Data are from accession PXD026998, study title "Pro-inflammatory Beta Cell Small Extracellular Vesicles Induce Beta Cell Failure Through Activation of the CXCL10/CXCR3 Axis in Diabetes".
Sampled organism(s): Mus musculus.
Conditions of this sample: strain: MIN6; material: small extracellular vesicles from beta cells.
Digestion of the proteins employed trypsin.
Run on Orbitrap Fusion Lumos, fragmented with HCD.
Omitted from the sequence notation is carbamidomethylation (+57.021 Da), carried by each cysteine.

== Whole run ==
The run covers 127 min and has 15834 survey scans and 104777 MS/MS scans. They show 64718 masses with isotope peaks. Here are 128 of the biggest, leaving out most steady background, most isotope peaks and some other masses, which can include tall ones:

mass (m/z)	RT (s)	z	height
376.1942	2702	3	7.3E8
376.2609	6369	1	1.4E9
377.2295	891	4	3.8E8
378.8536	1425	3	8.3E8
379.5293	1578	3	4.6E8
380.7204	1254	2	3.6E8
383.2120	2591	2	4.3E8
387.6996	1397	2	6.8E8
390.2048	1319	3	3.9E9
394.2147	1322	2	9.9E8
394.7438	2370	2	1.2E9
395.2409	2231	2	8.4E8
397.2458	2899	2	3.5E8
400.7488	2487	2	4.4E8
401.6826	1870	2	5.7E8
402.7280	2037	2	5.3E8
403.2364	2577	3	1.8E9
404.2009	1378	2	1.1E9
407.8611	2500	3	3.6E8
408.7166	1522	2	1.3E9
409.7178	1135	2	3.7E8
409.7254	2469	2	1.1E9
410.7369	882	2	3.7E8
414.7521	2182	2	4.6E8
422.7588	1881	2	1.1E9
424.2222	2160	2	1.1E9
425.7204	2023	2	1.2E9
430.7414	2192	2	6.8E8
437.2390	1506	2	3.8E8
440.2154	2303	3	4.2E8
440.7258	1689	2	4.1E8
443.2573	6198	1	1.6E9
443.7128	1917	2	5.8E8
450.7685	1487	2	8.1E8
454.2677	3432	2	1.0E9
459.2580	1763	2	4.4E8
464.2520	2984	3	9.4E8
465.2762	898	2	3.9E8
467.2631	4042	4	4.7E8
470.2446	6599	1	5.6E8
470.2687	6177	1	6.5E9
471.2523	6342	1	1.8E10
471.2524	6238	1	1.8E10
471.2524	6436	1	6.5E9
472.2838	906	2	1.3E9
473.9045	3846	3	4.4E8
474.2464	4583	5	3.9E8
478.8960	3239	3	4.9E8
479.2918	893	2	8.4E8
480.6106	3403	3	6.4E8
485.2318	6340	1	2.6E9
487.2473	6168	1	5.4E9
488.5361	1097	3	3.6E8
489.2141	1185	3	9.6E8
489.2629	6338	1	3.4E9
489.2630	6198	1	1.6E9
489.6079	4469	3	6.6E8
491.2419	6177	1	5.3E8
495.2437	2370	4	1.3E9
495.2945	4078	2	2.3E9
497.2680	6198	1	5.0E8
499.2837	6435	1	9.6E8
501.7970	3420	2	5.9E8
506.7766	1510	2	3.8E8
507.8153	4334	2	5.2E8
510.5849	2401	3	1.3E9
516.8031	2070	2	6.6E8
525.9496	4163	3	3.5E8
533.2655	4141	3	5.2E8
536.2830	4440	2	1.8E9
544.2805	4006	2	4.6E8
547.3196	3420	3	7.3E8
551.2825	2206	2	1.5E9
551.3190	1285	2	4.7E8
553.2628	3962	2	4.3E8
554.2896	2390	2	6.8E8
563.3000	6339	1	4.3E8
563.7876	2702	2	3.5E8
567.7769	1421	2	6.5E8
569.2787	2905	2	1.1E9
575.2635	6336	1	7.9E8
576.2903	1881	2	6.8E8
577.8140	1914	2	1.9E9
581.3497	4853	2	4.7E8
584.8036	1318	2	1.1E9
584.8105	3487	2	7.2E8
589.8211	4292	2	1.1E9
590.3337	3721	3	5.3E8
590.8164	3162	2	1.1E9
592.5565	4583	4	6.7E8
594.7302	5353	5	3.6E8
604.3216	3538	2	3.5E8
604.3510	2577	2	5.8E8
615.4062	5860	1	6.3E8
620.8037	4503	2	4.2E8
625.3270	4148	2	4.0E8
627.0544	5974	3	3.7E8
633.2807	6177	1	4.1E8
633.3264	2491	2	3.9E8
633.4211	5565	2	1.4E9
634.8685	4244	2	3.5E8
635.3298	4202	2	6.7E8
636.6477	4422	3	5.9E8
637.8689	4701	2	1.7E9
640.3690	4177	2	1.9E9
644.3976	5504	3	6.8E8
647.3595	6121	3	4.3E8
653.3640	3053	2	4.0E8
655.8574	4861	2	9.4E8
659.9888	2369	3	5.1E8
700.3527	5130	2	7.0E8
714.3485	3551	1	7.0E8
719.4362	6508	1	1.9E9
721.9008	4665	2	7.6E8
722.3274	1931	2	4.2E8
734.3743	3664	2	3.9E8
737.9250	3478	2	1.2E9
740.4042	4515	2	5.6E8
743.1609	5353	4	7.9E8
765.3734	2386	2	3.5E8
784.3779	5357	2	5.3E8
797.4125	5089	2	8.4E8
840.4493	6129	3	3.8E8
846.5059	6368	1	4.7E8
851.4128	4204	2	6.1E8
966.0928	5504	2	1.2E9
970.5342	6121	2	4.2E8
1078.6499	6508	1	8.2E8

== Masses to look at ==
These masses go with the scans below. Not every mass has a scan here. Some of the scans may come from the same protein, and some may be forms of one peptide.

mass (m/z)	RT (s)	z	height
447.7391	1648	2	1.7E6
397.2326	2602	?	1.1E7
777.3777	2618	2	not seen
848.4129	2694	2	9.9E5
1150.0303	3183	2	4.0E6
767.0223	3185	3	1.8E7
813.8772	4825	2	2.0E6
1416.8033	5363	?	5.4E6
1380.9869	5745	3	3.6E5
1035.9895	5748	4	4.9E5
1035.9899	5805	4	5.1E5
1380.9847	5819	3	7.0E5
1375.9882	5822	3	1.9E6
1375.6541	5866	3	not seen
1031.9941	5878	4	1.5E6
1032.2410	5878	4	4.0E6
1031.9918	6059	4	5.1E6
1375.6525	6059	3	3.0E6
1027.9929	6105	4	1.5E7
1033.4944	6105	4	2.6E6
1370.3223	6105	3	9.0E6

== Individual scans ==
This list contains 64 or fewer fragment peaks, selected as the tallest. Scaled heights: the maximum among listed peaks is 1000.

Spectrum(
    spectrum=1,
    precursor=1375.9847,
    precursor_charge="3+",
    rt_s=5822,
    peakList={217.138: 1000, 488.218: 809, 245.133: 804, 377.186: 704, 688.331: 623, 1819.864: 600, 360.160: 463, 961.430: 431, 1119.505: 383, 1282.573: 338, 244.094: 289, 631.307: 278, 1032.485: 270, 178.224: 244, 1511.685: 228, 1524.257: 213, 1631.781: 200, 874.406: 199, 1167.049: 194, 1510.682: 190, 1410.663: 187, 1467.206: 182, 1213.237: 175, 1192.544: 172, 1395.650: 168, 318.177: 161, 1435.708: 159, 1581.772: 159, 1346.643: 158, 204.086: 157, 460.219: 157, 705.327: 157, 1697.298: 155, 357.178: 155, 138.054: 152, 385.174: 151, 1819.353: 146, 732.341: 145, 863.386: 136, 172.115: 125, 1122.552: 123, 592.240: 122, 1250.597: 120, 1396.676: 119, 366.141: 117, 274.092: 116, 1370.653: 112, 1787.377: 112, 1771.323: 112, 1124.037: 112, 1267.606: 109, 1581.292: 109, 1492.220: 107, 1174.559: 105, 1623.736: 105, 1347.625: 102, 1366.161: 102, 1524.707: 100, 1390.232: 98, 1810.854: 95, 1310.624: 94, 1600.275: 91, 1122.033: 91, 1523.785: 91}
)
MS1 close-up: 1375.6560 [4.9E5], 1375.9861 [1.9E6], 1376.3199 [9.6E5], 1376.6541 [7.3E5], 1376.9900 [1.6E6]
Suggested sequence: MLDQPFMTDIIEASSISHM(+15.99)PQLIDIYSASWGPTDNGK picked at isotope +1 [98%]
Ions assigned: a2+ = 217.138 | b4+ = 488.218 | b2+ = 245.133 | y7+ = 688.331 | y33++ M+1 = 1819.864 | b3+ = 360.160 | y9+ = 961.430 | y11+ = 1119.505 | y12+ = 1282.573 | internal DQ = 244.094 | y6+ = 631.307 | y10+ = 1032.485 | y14+ M+1 = 1511.685 | y30++ = 1631.781 | y8+ = 874.406 | y21++ = 1167.049 | y14+ = 1510.682 | y26++ = 1410.663 | y27++ = 1467.206 | b10+ = 1192.544 | y13+ = 1395.650 | y3+ = 318.177 | internal PFMTDI = 705.327 | y31++ = 1697.298 | internal LDQ = 357.178 | y33++ = 1819.353 | b6+ = 732.341 | b7+ = 863.386 | internal PFMTD = 592.240 | y33-CH4SO++ = 1787.377 | y33-NH3++ = 1810.854 | y24++ = 1310.624 | b20-H2O++ = 1122.033

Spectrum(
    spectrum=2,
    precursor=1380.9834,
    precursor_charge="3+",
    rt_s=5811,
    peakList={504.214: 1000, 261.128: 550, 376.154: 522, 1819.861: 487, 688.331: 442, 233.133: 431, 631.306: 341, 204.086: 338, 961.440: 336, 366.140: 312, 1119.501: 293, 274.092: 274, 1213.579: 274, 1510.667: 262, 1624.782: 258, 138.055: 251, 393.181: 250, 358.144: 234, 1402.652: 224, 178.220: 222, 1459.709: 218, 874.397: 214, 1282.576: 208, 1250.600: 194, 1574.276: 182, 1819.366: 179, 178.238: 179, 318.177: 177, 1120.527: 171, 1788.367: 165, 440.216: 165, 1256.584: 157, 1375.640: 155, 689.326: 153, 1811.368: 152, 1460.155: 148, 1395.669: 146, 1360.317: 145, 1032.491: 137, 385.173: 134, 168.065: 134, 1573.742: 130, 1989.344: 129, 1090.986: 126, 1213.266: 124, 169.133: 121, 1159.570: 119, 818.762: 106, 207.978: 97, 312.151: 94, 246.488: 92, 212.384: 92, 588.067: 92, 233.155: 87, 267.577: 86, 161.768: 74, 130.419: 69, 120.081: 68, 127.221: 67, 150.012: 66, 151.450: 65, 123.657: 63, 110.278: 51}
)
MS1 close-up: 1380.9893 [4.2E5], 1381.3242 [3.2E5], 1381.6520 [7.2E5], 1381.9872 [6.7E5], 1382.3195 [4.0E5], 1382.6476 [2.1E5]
Suggested sequence: M(+15.99)LDQPFM(+15.99)TDIIEASSISHMPQLIDIYSASWGPTDNGK [70%]; or M(+15.99)LDQPFMTDIIEASSISHM(+15.99)PQLIDIYSASWGPTDNGK [20%]
Positional isomers that this scan does not fully resolve.
Ions assigned, taking the likeliest candidate: b4+ = 504.214 | b2+ = 261.128 | b3+ = 376.154 | y33++ M+1 = 1819.861 | y7+ = 688.331 | a2+ = 233.133 | y6+ = 631.306 | y9+ = 961.440 | y11+ = 1119.501 | y14+ = 1510.667 | b3-H2O+ = 358.144 | y26++ = 1402.652 | y8+ = 874.397 | y12+ = 1282.576 | b22-H2O++ = 1250.600 | y33++ = 1819.366 | y3+ = 318.177 | b4-CH4SO+ = 440.216 | y13-H2O++ = 689.326 | y13+ = 1395.669 | y10+ = 1032.491 | imm. F = 120.081

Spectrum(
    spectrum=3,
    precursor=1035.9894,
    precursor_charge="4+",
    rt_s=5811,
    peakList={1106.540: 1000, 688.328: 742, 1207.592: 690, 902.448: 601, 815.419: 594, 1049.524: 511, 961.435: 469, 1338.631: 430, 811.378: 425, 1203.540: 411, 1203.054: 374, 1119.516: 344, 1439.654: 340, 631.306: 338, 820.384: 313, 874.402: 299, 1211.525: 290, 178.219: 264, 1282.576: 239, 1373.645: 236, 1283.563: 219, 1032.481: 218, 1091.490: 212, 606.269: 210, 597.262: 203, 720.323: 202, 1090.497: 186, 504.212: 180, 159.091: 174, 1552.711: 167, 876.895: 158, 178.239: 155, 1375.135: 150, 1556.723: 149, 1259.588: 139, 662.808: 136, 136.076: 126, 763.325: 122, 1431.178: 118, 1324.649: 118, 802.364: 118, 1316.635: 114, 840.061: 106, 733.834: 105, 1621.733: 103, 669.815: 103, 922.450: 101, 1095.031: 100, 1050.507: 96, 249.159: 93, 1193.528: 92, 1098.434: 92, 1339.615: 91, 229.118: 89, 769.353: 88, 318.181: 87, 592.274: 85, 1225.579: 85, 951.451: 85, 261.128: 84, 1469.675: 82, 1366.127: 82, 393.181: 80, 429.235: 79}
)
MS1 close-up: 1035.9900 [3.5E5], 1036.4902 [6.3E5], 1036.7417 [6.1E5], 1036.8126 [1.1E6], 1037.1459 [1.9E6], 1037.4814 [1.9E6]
Suggested sequence: M(+15.99)LDQPFM(+15.99)TDIIEASSISHMPQLIDIYSASWGPTDNGK [80%]; or M(+15.99)LDQPFMTDIIEASSISHM(+15.99)PQLIDIYSASWGPTDNGK [10%]
Positional isomers that this scan does not fully resolve.
Ions assigned, taking the likeliest candidate: y20-H2O++ = 1106.540 | y7+ = 688.328 | y9+ = 961.435 | b21++ = 1203.054 | y11+ = 1119.516 | y6+ = 631.306 | y8+ = 874.402 | y12+ = 1282.576 | b24++ = 1373.645 | y10+ = 1032.481 | b19++ = 1090.497 | b4+ = 504.212 | imm. W = 159.091 | b22++ = 1259.588 | imm. Y = 136.076 | y3+ = 318.181 | b2+ = 261.128

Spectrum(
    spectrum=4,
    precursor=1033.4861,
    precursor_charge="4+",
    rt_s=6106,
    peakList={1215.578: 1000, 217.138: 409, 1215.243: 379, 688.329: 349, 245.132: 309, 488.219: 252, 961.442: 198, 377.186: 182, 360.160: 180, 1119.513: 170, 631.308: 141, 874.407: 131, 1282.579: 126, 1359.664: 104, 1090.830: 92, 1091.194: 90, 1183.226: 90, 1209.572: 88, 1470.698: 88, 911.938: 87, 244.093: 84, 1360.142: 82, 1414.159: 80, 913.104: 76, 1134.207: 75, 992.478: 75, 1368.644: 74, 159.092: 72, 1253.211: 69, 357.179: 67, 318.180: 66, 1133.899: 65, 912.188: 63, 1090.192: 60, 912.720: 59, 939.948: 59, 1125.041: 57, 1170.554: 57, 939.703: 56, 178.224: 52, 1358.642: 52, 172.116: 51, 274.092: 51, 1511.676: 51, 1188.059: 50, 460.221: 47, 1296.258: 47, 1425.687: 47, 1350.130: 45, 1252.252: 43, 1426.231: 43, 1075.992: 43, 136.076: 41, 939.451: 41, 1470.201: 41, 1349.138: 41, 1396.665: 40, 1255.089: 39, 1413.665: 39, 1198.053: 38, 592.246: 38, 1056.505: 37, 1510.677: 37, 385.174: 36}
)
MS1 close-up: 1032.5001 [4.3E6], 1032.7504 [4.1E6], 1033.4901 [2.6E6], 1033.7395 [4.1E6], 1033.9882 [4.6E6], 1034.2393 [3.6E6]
Suggested sequence: no reliable match

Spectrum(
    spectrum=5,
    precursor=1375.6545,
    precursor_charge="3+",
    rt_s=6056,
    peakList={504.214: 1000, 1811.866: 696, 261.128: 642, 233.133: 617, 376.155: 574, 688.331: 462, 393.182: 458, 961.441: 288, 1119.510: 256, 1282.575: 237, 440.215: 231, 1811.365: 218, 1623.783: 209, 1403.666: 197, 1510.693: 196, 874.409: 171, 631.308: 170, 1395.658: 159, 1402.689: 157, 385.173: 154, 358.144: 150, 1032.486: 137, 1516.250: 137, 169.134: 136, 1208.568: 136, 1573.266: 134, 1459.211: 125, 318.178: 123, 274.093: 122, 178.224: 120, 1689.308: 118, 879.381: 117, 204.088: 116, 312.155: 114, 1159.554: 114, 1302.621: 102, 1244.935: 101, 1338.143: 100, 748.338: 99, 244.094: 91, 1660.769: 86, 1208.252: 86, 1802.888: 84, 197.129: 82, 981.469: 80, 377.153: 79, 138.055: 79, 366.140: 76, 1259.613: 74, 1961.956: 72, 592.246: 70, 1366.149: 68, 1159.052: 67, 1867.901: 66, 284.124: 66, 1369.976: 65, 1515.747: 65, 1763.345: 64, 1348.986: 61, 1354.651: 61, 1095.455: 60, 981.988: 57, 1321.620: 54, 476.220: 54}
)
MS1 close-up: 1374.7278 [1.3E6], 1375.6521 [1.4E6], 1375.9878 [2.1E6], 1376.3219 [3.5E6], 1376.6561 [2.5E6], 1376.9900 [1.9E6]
Suggested sequence: M(+15.99)LDQPFMTDIIEASSISHMPQLIDIYSASWGPTDNGK [99%]
Ions assigned: b4+ = 504.214 | y33++ M+1 = 1811.866 | b2+ = 261.128 | a2+ = 233.133 | b3+ = 376.155 | y7+ = 688.331 | y9+ = 961.441 | y11+ = 1119.510 | y12+ = 1282.575 | b4-CH4SO+ = 440.215 | y33++ = 1811.365 | y15+ = 1623.783 | y14+ = 1510.693 | y8+ = 874.409 | y6+ = 631.308 | y13+ = 1395.658 | b3-H2O+ = 358.144 | y10+ = 1032.486 | y28++ M+1 = 1516.250 | y29++ = 1573.266 | y27++ = 1459.211 | y3+ = 318.178 | y31++ = 1689.308 | b7+ = 879.381 | b3-CH4SO+ = 312.155 | y21++ M+1 = 1159.554 | y24++ = 1302.621 | y25++ = 1338.143 | b6+ = 748.338 | internal DQ = 244.094 | b2-CH4SO+ = 197.129 | y18+ = 1961.956 | internal PFMTD = 592.246 | y21++ = 1159.052 | p-NH3+++ = 1369.976 | y28++ = 1515.747 | b9+ = 1095.455 | b11+ = 1321.620 | a4+ = 476.220

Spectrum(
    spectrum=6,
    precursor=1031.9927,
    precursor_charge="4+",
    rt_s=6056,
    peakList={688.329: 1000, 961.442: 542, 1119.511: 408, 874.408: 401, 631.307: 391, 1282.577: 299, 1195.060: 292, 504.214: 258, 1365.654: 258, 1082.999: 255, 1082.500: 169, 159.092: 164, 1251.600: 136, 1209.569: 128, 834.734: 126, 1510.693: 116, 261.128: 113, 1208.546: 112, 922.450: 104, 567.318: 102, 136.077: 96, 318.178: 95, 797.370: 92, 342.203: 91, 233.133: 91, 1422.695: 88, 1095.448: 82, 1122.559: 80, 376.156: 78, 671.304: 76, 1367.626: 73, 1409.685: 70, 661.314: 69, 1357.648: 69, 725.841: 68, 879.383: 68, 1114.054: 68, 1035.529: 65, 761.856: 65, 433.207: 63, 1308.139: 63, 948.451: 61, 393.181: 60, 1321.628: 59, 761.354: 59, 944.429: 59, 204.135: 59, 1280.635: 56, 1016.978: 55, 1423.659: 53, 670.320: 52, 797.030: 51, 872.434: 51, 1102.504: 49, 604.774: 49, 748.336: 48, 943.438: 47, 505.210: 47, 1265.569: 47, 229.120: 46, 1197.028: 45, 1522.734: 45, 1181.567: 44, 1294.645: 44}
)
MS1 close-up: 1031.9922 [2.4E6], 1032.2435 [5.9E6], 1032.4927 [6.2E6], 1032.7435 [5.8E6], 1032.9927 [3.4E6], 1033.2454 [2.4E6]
Same neutral mass as scan 5, at another charge and at about the same time. Shared peaks include scan 5's y3+, y6+, y7+, y8+, y9+, y11+, y12+ and y14+.
Suggested sequence: M(+15.99)LDQPFMTDIIEASSISHMPQLIDIYSASWGPTDNGK [99%]
Ions assigned: y7+ = 688.329 | y9+ = 961.442 | y11+ = 1119.511 | y8+ = 874.408 | y6+ = 631.307 | y12+ = 1282.577 | b21++ = 1195.060 | b4+ = 504.214 | b24++ = 1365.654 | b19++ M+1 = 1082.999 | b19++ = 1082.500 | imm. W = 159.092 | b22++ = 1251.600 | y14+ = 1510.693 | b2+ = 261.128 | b10+ = 1208.546 | internal PQLID = 567.318 | imm. Y = 136.077 | y3+ = 318.178 | internal DII = 342.203 | a2+ = 233.133 | b9+ = 1095.448 | b3+ = 376.156 | y7-NH3+ = 671.304 | b7+ = 879.383 | y4+ = 433.207 | b23++ = 1308.139 | b11+ = 1321.628 | y2+ = 204.135 | b18++ = 1016.978 | y7-H2O+ = 670.320 | b6+ = 748.336 | y9-H2O+ = 943.438 | internal LD = 229.120

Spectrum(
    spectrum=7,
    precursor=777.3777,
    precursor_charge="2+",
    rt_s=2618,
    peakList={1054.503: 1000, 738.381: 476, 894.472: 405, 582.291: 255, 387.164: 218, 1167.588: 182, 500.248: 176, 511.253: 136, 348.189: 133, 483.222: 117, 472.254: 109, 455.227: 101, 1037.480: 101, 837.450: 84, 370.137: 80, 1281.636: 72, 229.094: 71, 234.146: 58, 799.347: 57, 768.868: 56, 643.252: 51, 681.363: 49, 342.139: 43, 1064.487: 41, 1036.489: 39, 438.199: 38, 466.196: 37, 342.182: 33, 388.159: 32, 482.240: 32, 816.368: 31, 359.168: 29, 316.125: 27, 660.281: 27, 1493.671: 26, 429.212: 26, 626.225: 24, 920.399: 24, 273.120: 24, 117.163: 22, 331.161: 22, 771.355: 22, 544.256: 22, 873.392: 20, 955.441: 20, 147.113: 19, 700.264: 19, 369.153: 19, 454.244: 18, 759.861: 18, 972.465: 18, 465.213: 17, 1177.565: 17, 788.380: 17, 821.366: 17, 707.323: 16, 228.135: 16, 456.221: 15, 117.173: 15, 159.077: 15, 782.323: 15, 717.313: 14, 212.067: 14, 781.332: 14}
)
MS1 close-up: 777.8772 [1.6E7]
Suggested sequence: ASNNICGVGVAYNSK [99%]
Ions assigned: y10+ = 1054.503 | y7+ = 738.381 | y9+ = 894.472 | y5+ = 582.291 | b4+ = 387.164 | y11+ = 1167.588 | b5+ = 500.248 | y4+ = 511.253 | y3+ = 348.189 | b5-NH3+ = 483.222 | a5+ = 472.254 | y10-NH3+ = 1037.480 | y8+ = 837.450 | b4-NH3+ = 370.137 | y12+ = 1281.636 | internal NN = 229.094 | y2+ = 234.146 | b8-NH3+ = 799.347 | p-NH3++ = 768.868 | b6-NH3+ = 643.252 | y6+ = 681.363 | y10-H2O+ = 1036.489 | b5-H2O+ = 482.240 | b8+ = 816.368 | a4+ = 359.168 | internal SNN = 316.125 | b6+ = 660.281 | internal SNNI = 429.212 | b3+ = 273.120 | y3-NH3+ = 331.161 | b9+ = 873.392 | b10-NH3+ = 955.441 | y1+ = 147.113 | b4-H2O+ = 369.153 | b10+ = 972.465 | a8+ = 788.380 | internal NI = 228.135 | b2+ = 159.077

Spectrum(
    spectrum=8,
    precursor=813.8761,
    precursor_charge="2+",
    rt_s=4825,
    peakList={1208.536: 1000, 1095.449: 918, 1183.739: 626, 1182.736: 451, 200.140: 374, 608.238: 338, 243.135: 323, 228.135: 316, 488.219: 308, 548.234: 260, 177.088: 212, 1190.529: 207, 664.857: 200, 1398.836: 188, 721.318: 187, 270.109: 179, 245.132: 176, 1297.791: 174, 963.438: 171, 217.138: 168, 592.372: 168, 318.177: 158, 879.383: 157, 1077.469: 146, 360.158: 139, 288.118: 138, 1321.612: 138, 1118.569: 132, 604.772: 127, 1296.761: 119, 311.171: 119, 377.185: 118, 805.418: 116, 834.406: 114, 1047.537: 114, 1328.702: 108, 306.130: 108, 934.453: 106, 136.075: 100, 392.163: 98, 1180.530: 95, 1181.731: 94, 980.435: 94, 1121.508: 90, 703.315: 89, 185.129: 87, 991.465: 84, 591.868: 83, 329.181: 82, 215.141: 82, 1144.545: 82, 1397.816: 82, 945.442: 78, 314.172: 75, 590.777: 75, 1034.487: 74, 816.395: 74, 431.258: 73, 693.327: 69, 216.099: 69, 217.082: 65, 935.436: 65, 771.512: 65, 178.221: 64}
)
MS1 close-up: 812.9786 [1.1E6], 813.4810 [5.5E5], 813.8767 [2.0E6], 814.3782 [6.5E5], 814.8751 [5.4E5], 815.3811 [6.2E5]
Against scan 5, this peptide measures about 2498.20 Da lighter. Shared peaks include scan 5's b7+, b9+ and b11+.
Suggested sequence: MLDQPFM(+15.99)TDIIEAS [98%]
Ions assigned: b10+ = 1208.536 | b9+ = 1095.449 | internal PFM(+15.99)TD = 608.238 | b4+ = 488.219 | y2+ = 177.088 | b10-H2O+ = 1190.529 | b2+ = 245.132 | a2+ = 217.138 | b7+ = 879.383 | b3+ = 360.158 | y3-H2O+ = 288.118 | b11+ = 1321.612 | y3+ = 306.130 | internal PFM(+15.99) = 392.163 | b8+ = 980.435 | y10-H2O+ = 1121.508 | internal IEA = 314.172

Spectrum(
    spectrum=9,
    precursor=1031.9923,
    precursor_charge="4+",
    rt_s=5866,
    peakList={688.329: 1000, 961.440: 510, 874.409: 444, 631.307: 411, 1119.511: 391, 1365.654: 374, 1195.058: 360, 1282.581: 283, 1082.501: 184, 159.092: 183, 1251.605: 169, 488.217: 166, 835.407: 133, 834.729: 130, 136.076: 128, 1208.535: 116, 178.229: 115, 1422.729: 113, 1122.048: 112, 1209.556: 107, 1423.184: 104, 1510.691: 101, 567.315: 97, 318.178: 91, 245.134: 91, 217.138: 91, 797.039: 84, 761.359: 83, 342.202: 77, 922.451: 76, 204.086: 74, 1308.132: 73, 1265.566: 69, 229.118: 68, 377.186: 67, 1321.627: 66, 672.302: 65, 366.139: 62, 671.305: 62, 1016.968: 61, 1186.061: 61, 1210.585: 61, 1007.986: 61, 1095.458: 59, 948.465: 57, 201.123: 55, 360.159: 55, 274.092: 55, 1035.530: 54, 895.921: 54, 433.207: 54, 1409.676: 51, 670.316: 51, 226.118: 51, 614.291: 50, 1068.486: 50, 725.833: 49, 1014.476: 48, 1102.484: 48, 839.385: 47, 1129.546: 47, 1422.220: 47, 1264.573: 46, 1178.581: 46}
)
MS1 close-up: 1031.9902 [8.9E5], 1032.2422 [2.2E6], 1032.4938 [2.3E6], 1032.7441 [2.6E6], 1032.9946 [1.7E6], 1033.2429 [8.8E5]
The same neutral mass as scan 5, at another charge, but 3 min earlier. A modification may sit on another residue here, which would move the fragments between the two sites. Recurring here: that scan's y3+, y6+, y7+, y8+, y9+, y11+, y12+ and y14+.
Suggested sequence: MLDQPFM(+15.99)TDIIEASSISHMPQLIDIYSASWGPTDNGK [99%]
Ions assigned: y7+ = 688.329 | y9+ = 961.440 | y8+ = 874.409 | y6+ = 631.307 | y11+ = 1119.511 | b24++ = 1365.654 | b21++ = 1195.058 | y12+ = 1282.581 | b19++ = 1082.501 | imm. W = 159.092 | b22++ = 1251.605 | b4+ = 488.217 | imm. Y = 136.076 | b10+ = 1208.535 | y14+ = 1510.691 | internal PQLID = 567.315 | y3+ = 318.178 | b2+ = 245.134 | a2+ = 217.138 | internal DII = 342.202 | b23++ = 1308.132 | y12-NH3+ = 1265.566 | internal LD = 229.118 | b11+ = 1321.627 | y7-NH3+ = 671.305 | b18++ = 1016.968 | b21-H2O++ = 1186.061 | b18-H2O++ = 1007.986 | b9+ = 1095.458 | internal SI = 201.123 | b3+ = 360.159 | y4+ = 433.207 | y7-H2O+ = 670.316 | internal QP = 226.118 | y10-H2O+ = 1014.476 | y11-NH3+ = 1102.484 | y12-H2O+ = 1264.573

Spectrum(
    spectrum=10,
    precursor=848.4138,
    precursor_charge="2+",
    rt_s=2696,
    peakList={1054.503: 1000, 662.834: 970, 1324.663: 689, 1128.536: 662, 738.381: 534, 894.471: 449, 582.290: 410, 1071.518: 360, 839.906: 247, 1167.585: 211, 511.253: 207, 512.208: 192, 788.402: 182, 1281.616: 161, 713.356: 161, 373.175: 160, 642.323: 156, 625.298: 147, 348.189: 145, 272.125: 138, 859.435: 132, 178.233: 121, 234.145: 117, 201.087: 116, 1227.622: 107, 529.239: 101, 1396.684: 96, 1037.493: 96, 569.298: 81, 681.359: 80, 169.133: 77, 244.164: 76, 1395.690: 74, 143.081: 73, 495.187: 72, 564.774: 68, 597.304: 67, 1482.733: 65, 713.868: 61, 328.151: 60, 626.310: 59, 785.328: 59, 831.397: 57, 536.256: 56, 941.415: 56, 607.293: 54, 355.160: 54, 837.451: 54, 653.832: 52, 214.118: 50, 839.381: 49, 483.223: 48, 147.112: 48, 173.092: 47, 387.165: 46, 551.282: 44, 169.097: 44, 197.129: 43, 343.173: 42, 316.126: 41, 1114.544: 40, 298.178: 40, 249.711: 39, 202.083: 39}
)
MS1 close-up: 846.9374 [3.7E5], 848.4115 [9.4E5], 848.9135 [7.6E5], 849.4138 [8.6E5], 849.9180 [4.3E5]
Relative to scan 7, this peptide measures about 142.07 Da heavier. Shared peaks include that scan's y4+, y5+, y6+, y7+, y8+, y9+, y10+ and y11+. Shifted by that mass: scan 7's b4+ to 529.239 (b6+ here), b5+ to 642.323 (b7+ here), b10+ to 1114.544 (b12+ here).
Suggested sequence: AAASNNICGVGVAYNSK [99%]
Ions assigned: y10+ = 1054.503 | y7+ = 738.381 | y9+ = 894.471 | y5+ = 582.290 | p-NH3++ = 839.906 | y11+ = 1167.585 | y4+ = 511.253 | b6-NH3+ = 512.208 | b7+ = 642.323 | b7-NH3+ = 625.298 | y3+ = 348.189 | y2+ = 234.145 | b6+ = 529.239 | y6+ = 681.359 | b2+ = 143.081 | b8-NH3+ = 785.328 | b10-NH3+ = 941.415 | y8+ = 837.451 | b3+ = 214.118 | y1+ = 147.112 | internal ASNN = 387.165 | internal SNN = 316.126 | b12+ = 1114.544 | internal SN = 202.083

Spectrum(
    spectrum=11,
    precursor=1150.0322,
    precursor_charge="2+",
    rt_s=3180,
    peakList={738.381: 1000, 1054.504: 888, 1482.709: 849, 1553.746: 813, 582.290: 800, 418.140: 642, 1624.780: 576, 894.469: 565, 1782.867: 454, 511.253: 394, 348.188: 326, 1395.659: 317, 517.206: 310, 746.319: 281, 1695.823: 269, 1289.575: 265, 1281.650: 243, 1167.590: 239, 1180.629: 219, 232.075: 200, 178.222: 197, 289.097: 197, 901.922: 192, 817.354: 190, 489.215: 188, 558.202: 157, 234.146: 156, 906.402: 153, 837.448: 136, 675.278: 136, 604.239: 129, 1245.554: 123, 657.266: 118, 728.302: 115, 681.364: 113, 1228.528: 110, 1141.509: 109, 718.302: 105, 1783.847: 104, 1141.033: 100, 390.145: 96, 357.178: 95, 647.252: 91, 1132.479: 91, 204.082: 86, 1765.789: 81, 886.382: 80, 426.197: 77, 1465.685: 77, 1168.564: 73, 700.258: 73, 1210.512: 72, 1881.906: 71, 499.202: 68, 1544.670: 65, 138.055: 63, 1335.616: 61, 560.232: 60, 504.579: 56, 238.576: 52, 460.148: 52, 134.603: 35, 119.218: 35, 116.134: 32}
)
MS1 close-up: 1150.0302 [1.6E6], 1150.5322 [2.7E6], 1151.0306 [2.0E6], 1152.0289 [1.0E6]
Against scan 10, this peptide measures about 603.24 Da heavier. Recurring here: scan 10's y4+, y5+, y6+, y7+, y8+, y9+, y10+ and y11+. Moved by the same mass: that scan's b2+ to 746.319 (b8+ here), b3+ to 817.354 (b9+ here), b6+ to 1132.479 (b12+ here), b7+ to 1245.554 (b13+ here).
Suggested sequence: CAGEVSAAASNNICGVGVAYNSK [99%]
Ions assigned: y7+ = 738.381 | y10+ = 1054.504 | y14+ = 1482.709 | y15+ = 1553.746 | y5+ = 582.290 | b4+ = 418.140 | y16+ = 1624.780 | y9+ = 894.469 | y18+ = 1782.867 | y4+ = 511.253 | y3+ = 348.188 | y13+ = 1395.659 | b5+ = 517.206 | b8+ = 746.319 | y17+ = 1695.823 | y12+ = 1281.650 | y11+ = 1167.590 | b2+ = 232.075 | b3+ = 289.097 | b9+ = 817.354 | a5+ = 489.215 | y2+ = 234.146 | y8+ = 837.448 | b7+ = 675.278 | b6+ = 604.239 | b13+ = 1245.554 | b7-H2O+ = 657.266 | b8-H2O+ = 728.302 | y6+ = 681.364 | b13-NH3+ = 1228.528 | p-NH3++ = 1141.509 | p-H2O++ = 1141.033 | a4+ = 390.145 | internal AGEV = 357.178 | b12+ = 1132.479 | a2+ = 204.082 | b10-H2O+ = 886.382 | y14-NH3+ = 1465.685 | y19+ = 1881.906 | b5-H2O+ = 499.202 | b16-NH3+ = 1544.670

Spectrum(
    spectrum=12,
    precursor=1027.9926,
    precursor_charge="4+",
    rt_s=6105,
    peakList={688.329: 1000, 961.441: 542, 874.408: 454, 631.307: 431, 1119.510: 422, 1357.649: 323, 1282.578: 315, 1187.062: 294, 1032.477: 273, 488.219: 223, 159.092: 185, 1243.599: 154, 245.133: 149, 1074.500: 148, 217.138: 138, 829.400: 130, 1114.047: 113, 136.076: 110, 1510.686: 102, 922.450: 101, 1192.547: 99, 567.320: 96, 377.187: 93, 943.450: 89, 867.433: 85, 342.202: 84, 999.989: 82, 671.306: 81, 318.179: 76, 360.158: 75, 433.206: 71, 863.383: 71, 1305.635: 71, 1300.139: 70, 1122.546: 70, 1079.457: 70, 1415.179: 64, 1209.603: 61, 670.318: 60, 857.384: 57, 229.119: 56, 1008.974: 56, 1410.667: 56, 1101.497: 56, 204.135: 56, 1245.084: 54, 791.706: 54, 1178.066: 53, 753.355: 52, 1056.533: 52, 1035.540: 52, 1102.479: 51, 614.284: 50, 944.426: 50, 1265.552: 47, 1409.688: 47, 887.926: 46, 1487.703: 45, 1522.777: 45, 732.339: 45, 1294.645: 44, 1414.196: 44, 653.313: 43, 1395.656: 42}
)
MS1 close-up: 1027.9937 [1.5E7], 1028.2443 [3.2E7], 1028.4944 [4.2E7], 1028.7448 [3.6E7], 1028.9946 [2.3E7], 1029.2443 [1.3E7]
Relative to scan 9, this peptide measures about 16.00 Da lighter. Recurring here: scan 9's y4+, y6+, y7+, y8+, y9+, y11+, y12+ and y14+. Shifted by that mass, divided by the ion's charge: that scan's b9+ to 1079.457, b10+ to 1192.547, b11+ to 1305.635, b18++ to 1008.974, b19++ to 1074.500.
Suggested sequence: MLDQPFMTDIIEASSISHMPQLIDIYSASWGPTDNGK [99%]
Ions assigned: y7+ = 688.329 | y9+ = 961.441 | y8+ = 874.408 | y6+ = 631.307 | y11+ = 1119.510 | b24++ = 1357.649 | y12+ = 1282.578 | b21++ = 1187.062 | y10+ = 1032.477 | b4+ = 488.219 | imm. W = 159.092 | b22++ = 1243.599 | b2+ = 245.133 | b19++ = 1074.500 | a2+ = 217.138 | imm. Y = 136.076 | y14+ = 1510.686 | b10+ = 1192.547 | internal PQLID = 567.320 | internal DII = 342.202 | y7-NH3+ = 671.306 | y3+ = 318.179 | b3+ = 360.158 | y4+ = 433.206 | b7+ = 863.383 | b11+ = 1305.635 | b23++ = 1300.139 | b9+ = 1079.457 | y7-H2O+ = 670.318 | y8-NH3+ = 857.384 | internal LD = 229.119 | b18++ = 1008.974 | y11-H2O+ = 1101.497 | y2+ = 204.135 | y11-NH3+ = 1102.479 | y6-NH3+ = 614.284 | y12-NH3+ = 1265.552 | b13-H2O+ = 1487.703 | b6+ = 732.339 | b25++ = 1414.196 | y13+ = 1395.656

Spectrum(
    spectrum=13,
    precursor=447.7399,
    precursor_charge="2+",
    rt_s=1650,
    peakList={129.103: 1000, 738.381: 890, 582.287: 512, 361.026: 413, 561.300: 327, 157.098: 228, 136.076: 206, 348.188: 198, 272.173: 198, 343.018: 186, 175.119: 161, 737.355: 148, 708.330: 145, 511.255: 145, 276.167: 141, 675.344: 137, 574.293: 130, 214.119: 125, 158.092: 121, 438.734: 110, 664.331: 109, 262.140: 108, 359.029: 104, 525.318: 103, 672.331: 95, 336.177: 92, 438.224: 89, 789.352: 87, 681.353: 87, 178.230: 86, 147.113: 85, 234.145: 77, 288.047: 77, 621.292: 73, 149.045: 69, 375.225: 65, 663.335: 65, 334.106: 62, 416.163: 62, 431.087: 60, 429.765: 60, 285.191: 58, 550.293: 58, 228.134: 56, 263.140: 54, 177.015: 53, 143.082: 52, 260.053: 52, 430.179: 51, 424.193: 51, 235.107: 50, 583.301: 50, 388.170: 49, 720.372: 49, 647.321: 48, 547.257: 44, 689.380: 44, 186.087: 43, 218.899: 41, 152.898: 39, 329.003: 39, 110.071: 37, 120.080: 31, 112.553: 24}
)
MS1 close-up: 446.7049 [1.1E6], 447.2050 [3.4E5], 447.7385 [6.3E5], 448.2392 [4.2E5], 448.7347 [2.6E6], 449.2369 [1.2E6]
Relative to scan 7, this peptide measures about 659.28 Da lighter. The peaks in common include scan 7's y1+, y2+, y3+, y4+, y5+, y6+ and y7+. Moved by the same mass: scan 7's b8+ to 157.098 (b2+ here), b9+ to 214.119 (b3+ here).
Suggested sequence: GVGVAYNSK [99%]
Ions assigned: a2+ = 129.103 | y7+ = 738.381 | y5+ = 582.287 | b2+ = 157.098 | imm. Y = 136.076 | y3+ = 348.188 | y4+ = 511.255 | b3+ = 214.119 | p-H2O++ = 438.734 | y6-NH3+ = 664.331 | y6+ = 681.353 | y1+ = 147.113 | y2+ = 234.145 | internal GVA = 228.134 | internal AY = 235.107 | y7-H2O+ = 720.372

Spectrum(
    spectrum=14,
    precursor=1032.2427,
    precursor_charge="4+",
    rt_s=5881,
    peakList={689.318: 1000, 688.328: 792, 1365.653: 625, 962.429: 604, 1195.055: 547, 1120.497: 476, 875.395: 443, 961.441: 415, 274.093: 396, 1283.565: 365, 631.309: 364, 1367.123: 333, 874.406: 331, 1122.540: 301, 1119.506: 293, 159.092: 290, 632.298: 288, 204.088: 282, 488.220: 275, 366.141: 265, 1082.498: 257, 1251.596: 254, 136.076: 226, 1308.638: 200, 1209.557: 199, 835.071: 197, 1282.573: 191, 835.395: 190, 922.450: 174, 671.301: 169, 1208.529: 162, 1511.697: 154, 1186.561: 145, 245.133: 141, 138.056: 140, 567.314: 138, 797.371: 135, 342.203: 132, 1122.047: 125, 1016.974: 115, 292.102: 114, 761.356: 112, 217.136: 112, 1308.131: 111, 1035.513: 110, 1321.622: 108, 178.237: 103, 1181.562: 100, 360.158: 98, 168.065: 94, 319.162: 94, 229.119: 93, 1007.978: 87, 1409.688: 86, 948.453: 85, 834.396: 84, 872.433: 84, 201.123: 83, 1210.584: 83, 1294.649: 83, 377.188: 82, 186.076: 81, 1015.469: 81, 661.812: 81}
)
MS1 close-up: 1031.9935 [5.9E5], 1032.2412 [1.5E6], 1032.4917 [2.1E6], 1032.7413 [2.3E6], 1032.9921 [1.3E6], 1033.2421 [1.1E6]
Suggested sequence: MLDQPFM(+15.99)TDIIEASSISHMPQLIDIYSASWGPTDNGK picked at isotope +1 [65%]; or MLDQPFM(+15.99)TDIIEASSISHMPQLIDIYSASWGPTDN(+0.98)GK [25%]
The extra dalton could be deamidation or an isotope peak.
Ions assigned, taking the likeliest candidate: y7+ = 688.328 | b24++ = 1365.653 | b21++ = 1195.055 | y9+ = 961.441 | y6+ = 631.309 | y8+ = 874.406 | y11+ = 1119.506 | imm. W = 159.092 | b4+ = 488.220 | b19++ = 1082.498 | b22++ = 1251.596 | imm. Y = 136.076 | b23++ M+1 = 1308.638 | y12+ = 1282.573 | y7-NH3+ = 671.301 | b10+ = 1208.529 | b2+ = 245.133 | internal PQLID = 567.314 | internal DII = 342.203 | b18++ = 1016.974 | a2+ = 217.136 | b23++ = 1308.131 | b11+ = 1321.622 | b3+ = 360.158 | internal LD = 229.119 | b18-H2O++ = 1007.978 | internal SI = 201.123

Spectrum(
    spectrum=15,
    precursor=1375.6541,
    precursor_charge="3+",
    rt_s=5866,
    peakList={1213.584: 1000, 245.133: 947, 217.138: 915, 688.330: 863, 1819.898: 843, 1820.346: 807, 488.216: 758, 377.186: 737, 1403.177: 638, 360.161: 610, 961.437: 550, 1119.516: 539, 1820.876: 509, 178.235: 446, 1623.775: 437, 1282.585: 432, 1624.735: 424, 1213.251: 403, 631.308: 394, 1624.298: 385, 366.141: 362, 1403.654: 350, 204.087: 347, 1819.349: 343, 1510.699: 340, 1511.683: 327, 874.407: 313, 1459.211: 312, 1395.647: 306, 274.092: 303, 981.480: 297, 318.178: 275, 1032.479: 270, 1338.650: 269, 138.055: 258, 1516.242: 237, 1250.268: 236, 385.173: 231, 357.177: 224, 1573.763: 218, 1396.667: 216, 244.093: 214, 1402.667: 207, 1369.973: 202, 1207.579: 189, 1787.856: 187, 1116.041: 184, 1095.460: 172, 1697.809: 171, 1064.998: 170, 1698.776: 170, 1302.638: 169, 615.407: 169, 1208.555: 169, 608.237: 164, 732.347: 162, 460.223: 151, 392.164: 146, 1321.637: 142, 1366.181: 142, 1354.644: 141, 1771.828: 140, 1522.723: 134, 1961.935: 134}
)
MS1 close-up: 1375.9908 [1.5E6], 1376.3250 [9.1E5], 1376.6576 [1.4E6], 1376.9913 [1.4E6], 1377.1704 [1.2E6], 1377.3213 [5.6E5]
The same neutral mass as scan 9, in a different charge state and at about the same time. Shared peaks include scan 9's y3+, y6+, y7+, y8+, y9+, y11+, y12+ and y14+.
Suggested sequence: MLDQPFM(+15.99)TDIIEASSISHMPQLIDIYSASWGPTDNGK [99%]
Ions assigned: b2+ = 245.133 | a2+ = 217.138 | y7+ = 688.330 | b4+ = 488.216 | y26++ M+1 = 1403.177 | b3+ = 360.161 | y9+ = 961.437 | y11+ = 1119.516 | y15+ = 1623.775 | y12+ = 1282.585 | y6+ = 631.308 | y33++ = 1819.349 | y14+ = 1510.699 | y8+ = 874.407 | y27++ = 1459.211 | y13+ = 1395.647 | y18++ = 981.480 | y3+ = 318.178 | y10+ = 1032.479 | internal LDQ = 357.177 | b28-H2O++ = 1573.763 | internal DQ = 244.093 | y26++ = 1402.667 | p-NH3+++ = 1369.973 | b32-NH3++ = 1787.856 | b9+ = 1095.460 | y24++ = 1302.638 | b10+ = 1208.555 | internal PFM(+15.99)TD = 608.237 | b6+ = 732.347 | a4+ = 460.223 | internal PFM(+15.99) = 392.164 | b11+ = 1321.637 | y18+ = 1961.935

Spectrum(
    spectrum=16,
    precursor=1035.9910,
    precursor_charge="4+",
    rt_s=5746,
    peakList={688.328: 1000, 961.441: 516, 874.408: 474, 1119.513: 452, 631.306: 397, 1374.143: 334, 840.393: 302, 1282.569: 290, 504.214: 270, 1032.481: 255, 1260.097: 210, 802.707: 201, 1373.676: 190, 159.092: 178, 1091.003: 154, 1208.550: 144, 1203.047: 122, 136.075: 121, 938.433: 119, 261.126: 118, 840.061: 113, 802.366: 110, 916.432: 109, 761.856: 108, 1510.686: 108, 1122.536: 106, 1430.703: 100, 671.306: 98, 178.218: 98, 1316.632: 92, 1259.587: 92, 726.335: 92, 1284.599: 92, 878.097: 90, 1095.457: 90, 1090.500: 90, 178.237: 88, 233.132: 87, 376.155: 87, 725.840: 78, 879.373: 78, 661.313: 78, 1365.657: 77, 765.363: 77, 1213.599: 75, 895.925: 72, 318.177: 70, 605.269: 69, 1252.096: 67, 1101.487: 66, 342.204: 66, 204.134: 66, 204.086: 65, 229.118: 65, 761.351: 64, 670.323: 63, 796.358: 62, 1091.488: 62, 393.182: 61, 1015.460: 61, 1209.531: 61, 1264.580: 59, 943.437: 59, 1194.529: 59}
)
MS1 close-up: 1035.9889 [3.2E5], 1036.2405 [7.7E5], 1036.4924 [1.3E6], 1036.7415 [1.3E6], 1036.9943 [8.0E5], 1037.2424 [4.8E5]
Against scan 6, this peptide measures about 15.99 Da heavier. Recurring here: scan 6's y3+, y6+, y7+, y8+, y9+, y11+, y12+ and y14+. Moved by the same mass, divided by the ion's charge: scan 6's b19++ to 1090.500, b21++ to 1203.047, b22++ to 1259.587.
Suggested sequence: M(+15.99)LDQPFMTDIIEASSISHM(+15.99)PQLIDIYSASWGPTDNGK [99%]
Ions assigned: y7+ = 688.328 | y9+ = 961.441 | y8+ = 874.408 | y11+ = 1119.513 | y6+ = 631.306 | y12+ = 1282.569 | b4+ = 504.214 | y10+ = 1032.481 | b22++ M+1 = 1260.097 | imm. W = 159.092 | b19++ M+1 = 1091.003 | b10+ = 1208.550 | b21++ = 1203.047 | imm. Y = 136.075 | b2+ = 261.126 | b8-CH4SO+ = 916.432 | y14+ = 1510.686 | y7-NH3+ = 671.306 | b22++ = 1259.587 | b9+ = 1095.457 | b19++ = 1090.500 | a2+ = 233.132 | b3+ = 376.155 | b7+ = 879.373 | y3+ = 318.177 | y11-H2O+ = 1101.487 | internal DII = 342.204 | y2+ = 204.134 | internal LD = 229.118 | y7-H2O+ = 670.323 | y10-NH3+ = 1015.460 | y12-H2O+ = 1264.580 | y9-H2O+ = 943.437 | b21-NH3++ = 1194.529

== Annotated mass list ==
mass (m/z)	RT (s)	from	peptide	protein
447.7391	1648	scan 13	GVGVAYNSK	Pcsk2 (or a close relative)
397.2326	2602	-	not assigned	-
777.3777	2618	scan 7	ASNNICGVGVAYNSK	Pcsk2
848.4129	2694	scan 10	AAASNNICGVGVAYNSK	Pcsk2
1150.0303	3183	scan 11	CAGEVSAAASNNICGVGVAYNSK	Pcsk2
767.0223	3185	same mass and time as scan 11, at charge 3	CAGEVSAAASNNICGVGVAYNSK	Pcsk2
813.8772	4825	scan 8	MLDQPFM(+15.99)TDIIEAS	Pcsk2
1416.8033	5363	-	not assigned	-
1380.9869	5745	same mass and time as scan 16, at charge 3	M(+15.99)LDQPFMTDIIEASSISHM(+15.99)PQLIDIYSASWGPTDNGK	Pcsk2
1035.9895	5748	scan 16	M(+15.99)LDQPFMTDIIEASSISHM(+15.99)PQLIDIYSASWGPTDNGK	Pcsk2
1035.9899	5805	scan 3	M(+15.99)LDQPFM(+15.99)TDIIEASSISHMPQLIDIYSASWGPTDNGK (site uncertain)	Pcsk2
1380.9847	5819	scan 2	M(+15.99)LDQPFM(+15.99)TDIIEASSISHMPQLIDIYSASWGPTDNGK (site uncertain)	Pcsk2
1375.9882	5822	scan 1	MLDQPFMTDIIEASSISHM(+15.99)PQLIDIYSASWGPTDNGK picked at isotope +1	Pcsk2
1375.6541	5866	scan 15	MLDQPFM(+15.99)TDIIEASSISHMPQLIDIYSASWGPTDNGK	Pcsk2
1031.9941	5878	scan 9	MLDQPFM(+15.99)TDIIEASSISHMPQLIDIYSASWGPTDNGK	Pcsk2
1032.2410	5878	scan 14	MLDQPFM(+15.99)TDIIEASSISHMPQLIDIYSASWGPTDNGK picked at isotope +1 (uncertain)	Pcsk2
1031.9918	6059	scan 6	M(+15.99)LDQPFMTDIIEASSISHMPQLIDIYSASWGPTDNGK	Pcsk2
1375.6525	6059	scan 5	M(+15.99)LDQPFMTDIIEASSISHMPQLIDIYSASWGPTDNGK	Pcsk2
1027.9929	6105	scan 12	MLDQPFMTDIIEASSISHMPQLIDIYSASWGPTDNGK	Pcsk2
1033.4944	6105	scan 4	not assigned	-
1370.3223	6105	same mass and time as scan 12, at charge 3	MLDQPFMTDIIEASSISHMPQLIDIYSASWGPTDNGK	Pcsk2

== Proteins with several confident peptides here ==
- Scans 1, 2, 3, 5, 6, 7, 8, 9, 10, 11, 12, 13, 14, 15 and 16: 6 peptides of Neuroendocrine convertase 2 (Pcsk2, P21661). These scans cover residues 211-233 and 239-275 of its 637 residues. 1 of the peptides could also come from a close relative.